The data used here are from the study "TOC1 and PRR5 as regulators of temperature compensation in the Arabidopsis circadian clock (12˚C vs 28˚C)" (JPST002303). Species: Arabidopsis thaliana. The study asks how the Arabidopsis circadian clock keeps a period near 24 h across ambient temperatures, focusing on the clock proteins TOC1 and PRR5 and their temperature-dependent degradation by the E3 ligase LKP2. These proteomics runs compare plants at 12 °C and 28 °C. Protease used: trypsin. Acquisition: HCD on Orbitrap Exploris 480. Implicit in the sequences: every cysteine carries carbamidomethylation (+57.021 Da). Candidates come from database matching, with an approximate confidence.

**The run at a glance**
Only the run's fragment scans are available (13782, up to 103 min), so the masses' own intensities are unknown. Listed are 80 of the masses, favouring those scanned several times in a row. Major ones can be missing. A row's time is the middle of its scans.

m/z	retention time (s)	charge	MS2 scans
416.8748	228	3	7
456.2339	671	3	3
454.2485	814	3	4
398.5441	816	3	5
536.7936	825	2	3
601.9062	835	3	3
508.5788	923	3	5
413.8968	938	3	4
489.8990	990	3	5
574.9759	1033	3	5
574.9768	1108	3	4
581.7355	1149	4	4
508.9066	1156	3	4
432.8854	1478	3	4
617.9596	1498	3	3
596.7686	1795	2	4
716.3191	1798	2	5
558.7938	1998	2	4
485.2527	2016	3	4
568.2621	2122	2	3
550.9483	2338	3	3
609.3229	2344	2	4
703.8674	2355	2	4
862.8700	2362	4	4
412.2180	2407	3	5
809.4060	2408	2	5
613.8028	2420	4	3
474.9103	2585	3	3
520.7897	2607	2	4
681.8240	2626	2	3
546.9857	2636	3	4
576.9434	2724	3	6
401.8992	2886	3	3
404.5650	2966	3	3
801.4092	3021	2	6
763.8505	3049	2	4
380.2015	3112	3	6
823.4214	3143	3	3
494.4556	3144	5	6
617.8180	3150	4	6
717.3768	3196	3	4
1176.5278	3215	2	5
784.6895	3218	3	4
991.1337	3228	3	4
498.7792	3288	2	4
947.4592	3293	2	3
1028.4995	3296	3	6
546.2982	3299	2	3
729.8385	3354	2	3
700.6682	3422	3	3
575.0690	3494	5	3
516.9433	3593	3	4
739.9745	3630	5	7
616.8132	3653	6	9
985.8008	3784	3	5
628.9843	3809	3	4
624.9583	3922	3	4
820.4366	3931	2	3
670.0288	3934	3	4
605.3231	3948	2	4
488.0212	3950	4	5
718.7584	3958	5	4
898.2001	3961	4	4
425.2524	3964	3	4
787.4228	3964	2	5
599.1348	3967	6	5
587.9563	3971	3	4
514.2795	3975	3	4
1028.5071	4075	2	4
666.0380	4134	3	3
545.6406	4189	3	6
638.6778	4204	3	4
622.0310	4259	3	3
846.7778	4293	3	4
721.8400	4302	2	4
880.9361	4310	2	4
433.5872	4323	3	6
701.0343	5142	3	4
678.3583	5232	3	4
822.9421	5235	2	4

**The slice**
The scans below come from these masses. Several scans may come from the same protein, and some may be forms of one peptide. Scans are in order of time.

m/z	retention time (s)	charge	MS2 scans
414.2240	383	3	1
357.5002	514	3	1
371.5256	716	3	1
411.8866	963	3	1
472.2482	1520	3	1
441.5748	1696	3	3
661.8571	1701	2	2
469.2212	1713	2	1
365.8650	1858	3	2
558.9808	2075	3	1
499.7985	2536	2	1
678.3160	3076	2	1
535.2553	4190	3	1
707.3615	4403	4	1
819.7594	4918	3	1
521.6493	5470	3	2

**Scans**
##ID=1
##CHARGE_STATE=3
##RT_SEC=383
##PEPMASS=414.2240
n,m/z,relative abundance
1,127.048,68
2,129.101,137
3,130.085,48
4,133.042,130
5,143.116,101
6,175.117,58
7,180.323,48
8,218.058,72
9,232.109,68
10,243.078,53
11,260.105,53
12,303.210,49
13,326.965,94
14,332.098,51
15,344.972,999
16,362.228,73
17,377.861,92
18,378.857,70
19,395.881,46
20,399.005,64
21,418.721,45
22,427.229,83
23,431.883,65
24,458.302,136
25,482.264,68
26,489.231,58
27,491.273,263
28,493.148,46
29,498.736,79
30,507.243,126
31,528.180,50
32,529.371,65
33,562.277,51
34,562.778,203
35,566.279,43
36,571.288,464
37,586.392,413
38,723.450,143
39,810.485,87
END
Match: VCGNSHGLIRK
P(correct): 0.99
Protein: Small ribosomal subunit protein uS14z/uS14y/uS14x (RPS29A, Q680P8)
Interpreted peaks:
129.101 y1-H2O
130.085 y1-NH3
133.042 immonium C(cam)
232.109 a2
260.105 b2
303.210 y2
332.098 internal CGN
362.228 y6 2+
482.264 y9-H2O 2+
491.273 y9 2+
529.371 y4
562.277 y10-H2O 2+
562.778 y10-NH3 2+
571.288 y10 2+
586.392 y5
723.450 y6
810.485 y7

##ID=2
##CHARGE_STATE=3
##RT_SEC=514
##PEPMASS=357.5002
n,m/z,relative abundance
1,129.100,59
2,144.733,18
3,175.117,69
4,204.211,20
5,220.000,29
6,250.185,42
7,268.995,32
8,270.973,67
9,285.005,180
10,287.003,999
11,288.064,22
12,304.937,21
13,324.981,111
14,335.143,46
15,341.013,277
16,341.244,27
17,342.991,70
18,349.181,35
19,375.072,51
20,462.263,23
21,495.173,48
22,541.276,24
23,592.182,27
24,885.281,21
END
Match: KYGLNCCR
P(correct): 0.90
Protein: Small ribosomal subunit protein uS14z/uS14y/uS14x (RPS29A, Q680P8)
Interpreted peaks:
175.117 y1
349.181 b3
462.263 b4
495.173 y3

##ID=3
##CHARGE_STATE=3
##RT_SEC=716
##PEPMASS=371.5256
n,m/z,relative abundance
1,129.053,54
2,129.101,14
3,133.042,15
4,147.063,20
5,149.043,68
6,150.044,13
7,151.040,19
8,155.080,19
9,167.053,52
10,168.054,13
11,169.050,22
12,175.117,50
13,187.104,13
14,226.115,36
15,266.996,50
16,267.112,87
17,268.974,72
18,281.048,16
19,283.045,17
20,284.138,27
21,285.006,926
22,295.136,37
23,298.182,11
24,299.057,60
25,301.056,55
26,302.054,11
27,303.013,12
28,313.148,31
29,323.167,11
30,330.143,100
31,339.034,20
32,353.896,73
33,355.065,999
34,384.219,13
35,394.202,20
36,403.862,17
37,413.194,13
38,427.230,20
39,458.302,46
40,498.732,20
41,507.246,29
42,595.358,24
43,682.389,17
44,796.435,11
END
Against scan 1, this peptide measures about 128.10 Da lighter. Moved by the same mass, divided by the ion's charge: that scan's y2 to 175.117 (y1 here), y5 to 458.302 (y4 here), y6 to 595.358 (y5 here), y6 2+ to 298.182 (y5 2+ here), y7 to 682.389 (y6 here).
Match: VCGNSHGLIR
P(correct): 0.90
Protein: Small ribosomal subunit protein uS14z/uS14y/uS14x (RPS29A, Q680P8)
Interpreted peaks:
133.042 immonium C(cam)
175.117 y1
298.182 y5 2+
427.230 y8 2+
458.302 y4
498.732 y9-NH3 2+
507.246 y9 2+
595.358 y5
682.389 y6
796.435 y7

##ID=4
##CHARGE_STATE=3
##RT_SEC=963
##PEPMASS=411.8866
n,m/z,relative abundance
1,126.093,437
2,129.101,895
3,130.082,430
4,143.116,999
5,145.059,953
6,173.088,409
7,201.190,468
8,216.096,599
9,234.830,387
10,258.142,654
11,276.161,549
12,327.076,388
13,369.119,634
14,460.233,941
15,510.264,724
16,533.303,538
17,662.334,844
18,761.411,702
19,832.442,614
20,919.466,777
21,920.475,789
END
Match: SGAVSAVEKETR
P(correct): 0.99
Protein: Cyclase-associated protein 1 (CAP1, O65902)
Interpreted peaks:
145.059 b2
216.096 b3
258.142 internal EK
276.161 y2
460.233 y8 2+
533.303 y4
662.334 y5
761.411 y6
832.442 y7
919.466 y8
920.475 y8 isotope

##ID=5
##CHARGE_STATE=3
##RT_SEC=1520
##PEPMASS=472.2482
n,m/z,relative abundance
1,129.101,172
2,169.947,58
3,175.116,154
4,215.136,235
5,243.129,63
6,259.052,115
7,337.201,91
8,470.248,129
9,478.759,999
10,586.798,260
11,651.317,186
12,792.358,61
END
Match: IETDPADRTQLR
P(correct): 0.90
Protein: AP-2 complex subunit alpha-1 (ALPHA-ADR, Q8LPL6) (or a close relative)
Interpreted peaks:
175.116 y1
215.136 a2
243.129 b2
337.201 y5 2+
470.248 y8-NH3 2+
478.759 y8 2+
586.798 y10 2+
651.317 y11 2+

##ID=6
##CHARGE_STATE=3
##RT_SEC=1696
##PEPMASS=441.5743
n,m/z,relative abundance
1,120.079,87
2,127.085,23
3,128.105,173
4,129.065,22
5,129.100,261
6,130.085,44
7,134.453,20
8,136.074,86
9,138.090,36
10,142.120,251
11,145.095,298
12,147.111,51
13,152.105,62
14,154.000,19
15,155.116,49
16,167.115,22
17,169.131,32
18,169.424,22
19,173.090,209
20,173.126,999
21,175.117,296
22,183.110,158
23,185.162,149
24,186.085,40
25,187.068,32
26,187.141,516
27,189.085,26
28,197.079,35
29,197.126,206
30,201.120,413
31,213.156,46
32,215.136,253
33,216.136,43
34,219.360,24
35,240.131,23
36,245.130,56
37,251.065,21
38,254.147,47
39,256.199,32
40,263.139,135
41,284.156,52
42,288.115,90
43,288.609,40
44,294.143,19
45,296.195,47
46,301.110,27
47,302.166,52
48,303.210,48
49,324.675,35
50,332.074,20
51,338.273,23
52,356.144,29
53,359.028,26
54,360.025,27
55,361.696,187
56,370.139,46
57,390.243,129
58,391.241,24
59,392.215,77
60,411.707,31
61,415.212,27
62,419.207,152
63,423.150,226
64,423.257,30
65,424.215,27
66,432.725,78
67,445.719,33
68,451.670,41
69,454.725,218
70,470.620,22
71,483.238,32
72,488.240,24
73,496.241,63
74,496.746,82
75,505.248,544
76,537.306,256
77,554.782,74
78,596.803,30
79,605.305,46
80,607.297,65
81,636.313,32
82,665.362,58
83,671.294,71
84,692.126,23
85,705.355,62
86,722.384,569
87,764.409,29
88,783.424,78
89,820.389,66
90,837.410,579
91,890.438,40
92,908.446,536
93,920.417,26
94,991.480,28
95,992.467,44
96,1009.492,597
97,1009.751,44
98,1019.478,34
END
Match: ITVTADGQFSKR
P(correct): 0.99
Protein: Large ribosomal subunit protein eL22z (RPL22B, Q9M9W1) (or a close relative)
Interpreted peaks:
120.079 immonium F
145.095 internal TA-CO
173.090 internal TA
173.126 internal TV-CO
175.117 y1
183.110 internal TV-H2O
186.085 internal GQ
187.068 internal AD
187.141 a2
197.126 b2-H2O
201.120 internal TV
215.136 b2
284.156 internal TVT-H2O
288.115 internal TAD
296.195 b3-H2O
301.110 internal DGQ
302.166 internal TVT
303.210 y2
324.675 y5-NH3 2+
361.696 y6 2+
390.243 y3
419.207 y7 2+
445.719 y8-H2O 2+
454.725 y8 2+
496.241 y9-H2O 2+
505.248 y9 2+
537.306 y4
554.782 y10 2+
605.305 y11 2+
665.362 y5
705.355 y6-NH3
722.384 y6
820.389 y7-NH3
837.410 y7
890.438 y8-H2O
908.446 y8
991.480 y9-H2O
992.467 y9-NH3
1009.492 y9

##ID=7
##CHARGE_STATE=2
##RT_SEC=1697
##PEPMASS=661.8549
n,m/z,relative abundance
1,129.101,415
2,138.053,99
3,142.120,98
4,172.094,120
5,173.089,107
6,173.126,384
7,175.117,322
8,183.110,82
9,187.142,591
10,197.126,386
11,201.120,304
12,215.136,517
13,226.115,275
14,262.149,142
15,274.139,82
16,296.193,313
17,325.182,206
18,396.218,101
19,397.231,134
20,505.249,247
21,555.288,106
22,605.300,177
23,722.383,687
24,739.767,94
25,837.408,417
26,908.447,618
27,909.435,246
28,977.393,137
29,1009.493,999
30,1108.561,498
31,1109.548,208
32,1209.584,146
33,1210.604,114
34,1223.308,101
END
Same neutral mass as scan 6, at another charge and at about the same time. The peaks in common include scan 6's b2, y1, y6, y7, y8, y9 and y9 2+.
Match: ITVTADGQFSKR
P(correct): 0.99
Protein: Large ribosomal subunit protein eL22z (RPL22B, Q9M9W1) (or a close relative)
Interpreted peaks:
173.089 internal TA
173.126 internal TV-CO
175.117 y1
183.110 internal TV-H2O
187.142 a2
197.126 b2-H2O
201.120 internal TV
215.136 b2
296.193 b3-H2O
505.249 y9 2+
722.383 y6
837.408 y7
908.447 y8
1009.493 y9
1108.561 y10

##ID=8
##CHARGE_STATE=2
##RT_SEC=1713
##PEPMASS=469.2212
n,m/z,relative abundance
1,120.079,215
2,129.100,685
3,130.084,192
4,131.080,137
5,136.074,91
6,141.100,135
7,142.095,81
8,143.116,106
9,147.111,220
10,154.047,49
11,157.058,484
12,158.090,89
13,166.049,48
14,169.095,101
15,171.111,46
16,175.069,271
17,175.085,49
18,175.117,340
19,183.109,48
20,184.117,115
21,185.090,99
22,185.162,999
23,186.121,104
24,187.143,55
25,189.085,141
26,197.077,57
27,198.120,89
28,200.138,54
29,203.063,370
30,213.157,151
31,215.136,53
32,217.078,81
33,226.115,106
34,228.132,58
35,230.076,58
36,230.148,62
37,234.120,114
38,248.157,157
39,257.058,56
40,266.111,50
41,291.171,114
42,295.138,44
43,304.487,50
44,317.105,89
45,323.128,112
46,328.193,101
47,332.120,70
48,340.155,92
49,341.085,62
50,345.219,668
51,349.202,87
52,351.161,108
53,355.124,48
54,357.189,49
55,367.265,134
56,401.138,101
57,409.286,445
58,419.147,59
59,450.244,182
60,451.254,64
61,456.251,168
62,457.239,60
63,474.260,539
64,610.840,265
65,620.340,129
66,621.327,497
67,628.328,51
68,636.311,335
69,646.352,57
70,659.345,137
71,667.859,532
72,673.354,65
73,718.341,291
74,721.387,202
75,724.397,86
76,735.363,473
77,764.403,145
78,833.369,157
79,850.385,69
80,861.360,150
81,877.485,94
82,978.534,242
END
Match: SDNFEGLR
P(correct): 0.99
Protein: Mitochondrial import receptor subunit TOM40-1 (TOM40-1, Q9LHE5)
Interpreted peaks:
120.079 immonium F
158.090 y1-NH3
175.069 a2
175.117 y1
203.063 b2
317.105 b3
328.193 y3-NH3
345.219 y3
456.251 y4-H2O
474.260 y4
621.327 y5
718.341 y6-NH3
735.363 y6
833.369 y7-NH3
850.385 y7

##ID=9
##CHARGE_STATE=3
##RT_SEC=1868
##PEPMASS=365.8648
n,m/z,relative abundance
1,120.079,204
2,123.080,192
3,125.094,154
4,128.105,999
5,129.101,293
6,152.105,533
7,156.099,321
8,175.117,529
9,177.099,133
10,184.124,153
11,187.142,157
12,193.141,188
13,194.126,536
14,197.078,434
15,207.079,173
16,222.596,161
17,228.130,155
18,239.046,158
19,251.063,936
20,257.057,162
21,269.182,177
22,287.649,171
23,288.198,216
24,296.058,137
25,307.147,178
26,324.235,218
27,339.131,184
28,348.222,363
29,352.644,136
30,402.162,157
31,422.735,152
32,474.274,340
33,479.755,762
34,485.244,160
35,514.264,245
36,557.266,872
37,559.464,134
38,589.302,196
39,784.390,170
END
Match: HNVRDWLR
P(correct): 0.99
Protein: Large ribosomal subunit protein eL22z (RPL22B, Q9M9W1) (or a close relative)
Interpreted peaks:
175.117 y1
288.198 y2
422.735 y6 2+
474.274 y3
479.755 y7 2+
589.302 y4

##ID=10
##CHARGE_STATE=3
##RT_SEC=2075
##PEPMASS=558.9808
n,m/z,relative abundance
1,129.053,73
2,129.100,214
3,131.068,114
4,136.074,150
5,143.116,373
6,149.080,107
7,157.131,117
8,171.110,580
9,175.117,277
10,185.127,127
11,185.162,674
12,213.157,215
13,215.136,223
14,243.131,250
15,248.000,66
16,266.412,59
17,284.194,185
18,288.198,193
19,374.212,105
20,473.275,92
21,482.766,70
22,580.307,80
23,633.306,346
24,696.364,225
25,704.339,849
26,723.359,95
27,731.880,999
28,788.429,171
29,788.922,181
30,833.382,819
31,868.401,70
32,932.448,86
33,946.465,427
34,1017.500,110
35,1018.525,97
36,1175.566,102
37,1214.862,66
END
Match: VIAANKDRNLYELR
P(correct): 0.90
Protein: Large ribosomal subunit protein eL22z (RPL22B, Q9M9W1) (or a close relative)
Interpreted peaks:
136.074 immonium Y
175.117 y1
185.162 a2
213.157 b2
284.194 b3
288.198 y2
482.766 b9-H2O 2+
580.307 y4
696.364 y11 2+
723.359 y12-NH3 2+
731.880 y12 2+
788.429 y13 2+
Probable co-eluting peptide: VALEACVQAR [z=2] - b2 171.110, y3 374.212, y4 473.275, y5 633.306, y6 704.339, y7 833.382, y8 946.465, y9 1017.500

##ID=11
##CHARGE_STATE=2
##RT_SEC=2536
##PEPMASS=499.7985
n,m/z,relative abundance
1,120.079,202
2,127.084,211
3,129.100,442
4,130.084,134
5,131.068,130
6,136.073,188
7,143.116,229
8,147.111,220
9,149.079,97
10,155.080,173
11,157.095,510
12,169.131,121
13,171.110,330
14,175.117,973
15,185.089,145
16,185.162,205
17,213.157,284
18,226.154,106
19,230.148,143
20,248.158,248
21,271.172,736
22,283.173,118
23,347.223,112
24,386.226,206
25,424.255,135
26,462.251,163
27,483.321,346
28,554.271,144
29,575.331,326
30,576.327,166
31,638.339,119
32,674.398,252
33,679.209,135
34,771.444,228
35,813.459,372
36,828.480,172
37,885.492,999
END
Match: IGGPVLDVTK
P(correct): 0.99
Protein: Cyclase-associated protein 1 (CAP1, O65902)
Interpreted peaks:
129.100 y1-H2O
130.084 y1-NH3
143.116 a2
147.111 y1
171.110 b2
230.148 y2-H2O
248.158 y2
347.223 y3
386.226 y7 2+
424.255 b5
462.251 y4
575.331 y5
674.398 y6
771.444 y7
828.480 y8
885.492 y9

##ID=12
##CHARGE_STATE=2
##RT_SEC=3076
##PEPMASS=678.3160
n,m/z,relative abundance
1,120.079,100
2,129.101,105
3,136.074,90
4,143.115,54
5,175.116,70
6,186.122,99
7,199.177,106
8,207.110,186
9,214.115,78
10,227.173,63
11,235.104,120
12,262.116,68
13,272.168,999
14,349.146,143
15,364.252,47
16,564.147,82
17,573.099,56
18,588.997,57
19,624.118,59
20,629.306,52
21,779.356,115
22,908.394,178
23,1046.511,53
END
Match: SFNVEGTSFDPR
P(correct): 0.99
Protein: Calcium-transporting ATPase 1, endoplasmic reticulum-type (ECA1, P92939) (or a close relative)
Interpreted peaks:
120.079 immonium F
175.116 y1
186.122 internal NV-CO
207.110 a2
214.115 internal NV
235.104 b2
262.116 internal FN
272.168 y2
349.146 b3
779.356 y7
908.394 y8

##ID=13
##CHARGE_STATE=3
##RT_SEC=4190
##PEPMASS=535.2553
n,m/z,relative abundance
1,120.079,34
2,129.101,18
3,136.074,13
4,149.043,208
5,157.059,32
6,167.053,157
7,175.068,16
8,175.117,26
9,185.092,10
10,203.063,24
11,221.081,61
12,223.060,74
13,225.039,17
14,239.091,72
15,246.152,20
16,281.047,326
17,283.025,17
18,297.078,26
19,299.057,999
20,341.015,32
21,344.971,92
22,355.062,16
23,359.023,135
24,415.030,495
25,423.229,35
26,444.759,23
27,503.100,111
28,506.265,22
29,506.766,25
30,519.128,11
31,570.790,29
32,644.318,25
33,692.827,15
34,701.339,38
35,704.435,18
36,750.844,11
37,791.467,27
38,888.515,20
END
Match: SDNFEGLRFDFTR
P(correct): 0.90
Protein: Mitochondrial import receptor subunit TOM40-1 (TOM40-1, Q9LHE5)
Interpreted peaks:
120.079 immonium F
175.068 a2
175.117 y1
203.063 b2
423.229 y3
506.265 y8 2+
506.766 y8 2+ isotope
570.790 y9 2+
644.318 y10 2+
692.827 y11-NH3 2+
701.339 y11 2+

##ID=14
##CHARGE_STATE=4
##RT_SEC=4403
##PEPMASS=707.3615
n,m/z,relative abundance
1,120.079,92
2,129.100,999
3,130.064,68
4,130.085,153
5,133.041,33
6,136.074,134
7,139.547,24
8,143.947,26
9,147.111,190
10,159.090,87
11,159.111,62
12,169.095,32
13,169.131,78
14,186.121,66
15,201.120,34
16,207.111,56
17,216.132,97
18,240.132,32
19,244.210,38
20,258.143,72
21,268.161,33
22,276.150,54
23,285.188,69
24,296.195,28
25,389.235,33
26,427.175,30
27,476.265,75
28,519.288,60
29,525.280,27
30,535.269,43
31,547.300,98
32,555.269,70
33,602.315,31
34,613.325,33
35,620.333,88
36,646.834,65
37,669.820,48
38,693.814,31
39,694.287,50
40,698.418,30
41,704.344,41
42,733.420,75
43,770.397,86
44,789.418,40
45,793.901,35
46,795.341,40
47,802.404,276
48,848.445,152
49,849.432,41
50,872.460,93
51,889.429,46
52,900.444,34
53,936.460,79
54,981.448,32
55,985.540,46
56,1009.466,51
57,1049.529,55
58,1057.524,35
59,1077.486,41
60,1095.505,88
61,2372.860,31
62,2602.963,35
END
Match: KGVSFTIDCSKPVDDKIM(+15.99)EIASLEK
P(correct): 0.99
Protein: Large ribosomal subunit protein eL22z (RPL22B, Q9M9W1) (or a close relative)
Interpreted peaks:
120.079 immonium F
129.100 y1-H2O
130.064 y2-NH3 2+
130.085 y1-NH3
133.041 immonium C(cam)
147.111 y1
169.095 b2-NH3
186.121 b2
201.120 internal SL
216.132 internal SK
258.143 y2-H2O
268.161 b3-NH3
276.150 y2
285.188 b3
389.235 y3
427.175 internal PVDD
476.265 y4
519.288 b5
525.280 y9 2+
535.269 y14 3+
547.300 y5
555.269 internal PVDDK
602.315 b6-H2O
620.333 b6
646.834 y11 2+
704.344 y12 2+
733.420 b7
789.418 y7
793.901 y14-NH3 2+
802.404 y14 2+
848.445 b8
872.460 y8-CH4SO
889.429 b16 2+
936.460 y8
985.540 y9-CH4SO
1049.529 y9
1077.486 b10-H2O
1095.505 b10

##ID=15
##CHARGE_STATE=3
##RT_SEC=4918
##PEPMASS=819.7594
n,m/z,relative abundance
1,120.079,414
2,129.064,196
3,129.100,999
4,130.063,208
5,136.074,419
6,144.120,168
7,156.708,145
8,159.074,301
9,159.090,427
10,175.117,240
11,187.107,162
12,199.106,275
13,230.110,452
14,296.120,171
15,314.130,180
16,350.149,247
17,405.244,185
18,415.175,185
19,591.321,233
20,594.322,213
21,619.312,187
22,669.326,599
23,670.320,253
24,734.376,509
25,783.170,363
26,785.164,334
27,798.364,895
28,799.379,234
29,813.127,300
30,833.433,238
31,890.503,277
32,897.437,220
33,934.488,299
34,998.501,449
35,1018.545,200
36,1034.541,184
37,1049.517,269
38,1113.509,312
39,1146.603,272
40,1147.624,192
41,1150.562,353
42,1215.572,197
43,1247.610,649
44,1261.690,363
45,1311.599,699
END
Match: IKYWLSVGAQPTDTVESM(+15.99)LFR
P(correct): 0.90
Protein: Small ribosomal subunit protein bS16cy (RPS16-1, O65686)
Interpreted peaks:
120.079 immonium F
136.074 immonium Y
159.090 immonium W
175.117 y1
296.120 internal PTD-H2O
314.130 internal PTD
405.244 b3
415.175 internal PTDT
591.321 b4
669.326 y5
734.376 y6-CH4SO
798.364 y6
890.503 b7
897.437 y7
934.488 y8-CH4SO
1049.517 y9-CH4SO
1113.509 y9
1150.562 y10-CH4SO
1247.610 y11-CH4SO
1311.599 y11

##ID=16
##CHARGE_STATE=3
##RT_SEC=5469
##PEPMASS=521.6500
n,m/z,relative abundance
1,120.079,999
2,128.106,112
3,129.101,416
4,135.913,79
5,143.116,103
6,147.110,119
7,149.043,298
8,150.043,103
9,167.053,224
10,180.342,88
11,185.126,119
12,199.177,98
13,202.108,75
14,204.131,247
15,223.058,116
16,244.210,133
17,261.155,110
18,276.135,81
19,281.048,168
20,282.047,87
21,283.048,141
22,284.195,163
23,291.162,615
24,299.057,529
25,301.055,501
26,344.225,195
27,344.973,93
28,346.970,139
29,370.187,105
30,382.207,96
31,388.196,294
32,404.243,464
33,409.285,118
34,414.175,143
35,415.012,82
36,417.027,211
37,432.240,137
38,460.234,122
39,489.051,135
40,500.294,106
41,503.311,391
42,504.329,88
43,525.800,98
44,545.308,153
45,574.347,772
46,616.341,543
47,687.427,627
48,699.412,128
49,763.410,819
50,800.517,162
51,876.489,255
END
Match: M(+15.99)KVVAAFLLAVLSGK
P(correct): 0.99
Protein: hypothetical protein (AT9943_LOCUS7855, A0A5S9X1S0)
Interpreted peaks:
120.079 immonium F
129.101 y1-H2O
147.110 y1
185.126 internal LA
204.131 y2
261.155 internal FL
276.135 b2
284.195 internal LAV
291.162 y3
344.225 y7 2+
382.207 b7 2+
404.243 y4
503.311 y5
545.308 b5
574.347 y6
616.341 b6
687.427 y7
699.412 b7-CH4SO
763.410 b7
800.517 y8
876.489 b8

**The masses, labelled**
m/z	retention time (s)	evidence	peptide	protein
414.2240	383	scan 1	VCGNSHGLIRK	RPS29A
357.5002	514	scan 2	KYGLNCCR	RPS29A
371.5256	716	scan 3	VCGNSHGLIR	RPS29A
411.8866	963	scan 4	SGAVSAVEKETR	CAP1
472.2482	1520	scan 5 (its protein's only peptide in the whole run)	IETDPADRTQLR	ALPHA-ADR (or a close relative) (rests on one peptide)
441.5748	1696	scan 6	ITVTADGQFSKR	RPL22B (or a close relative)
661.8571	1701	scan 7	ITVTADGQFSKR	RPL22B (or a close relative)
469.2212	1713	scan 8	SDNFEGLR	TOM40-1
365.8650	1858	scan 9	HNVRDWLR	RPL22B (or a close relative)
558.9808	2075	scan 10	VIAANKDRNLYELR	RPL22B (or a close relative)
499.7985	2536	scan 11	IGGPVLDVTK	CAP1
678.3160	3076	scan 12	SFNVEGTSFDPR	ECA1 (or a close relative)
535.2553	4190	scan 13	SDNFEGLRFDFTR	TOM40-1
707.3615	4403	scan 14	KGVSFTIDCSKPVDDKIM(+15.99)EIASLEK	RPL22B (or a close relative)
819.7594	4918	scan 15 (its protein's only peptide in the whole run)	IKYWLSVGAQPTDTVESM(+15.99)LFR	RPS16-1 (rests on one peptide)
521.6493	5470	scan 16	M(+15.99)KVVAAFLLAVLSGK	hypothetical protein (A0A5S9X1S0)

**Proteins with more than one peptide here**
- Scans 1, 2 and 3: 3 peptides of Small ribosomal subunit protein uS14z/uS14y/uS14x (RPS29A, Q680P8). These scans cover residues 23-40 of its 56 residues.
- Scans 4 and 11: 2 peptides of Cyclase-associated protein 1 (CAP1, O65902). These scans cover residues 71-80 and 294-305 of its 476 residues.
- Scans 6, 7, 9, 10 and 14: 4 peptides of Large ribosomal subunit protein eL22z (RPL22B, Q9M9W1). These scans cover residues 14-38, 66-77 and 90-111 of its 124 residues. Each could also come from a close relative.
- Scans 8 and 13: 2 peptides of Mitochondrial import receptor subunit TOM40-1 (TOM40-1, Q9LHE5). These scans cover residues 47-59 of its 309 residues.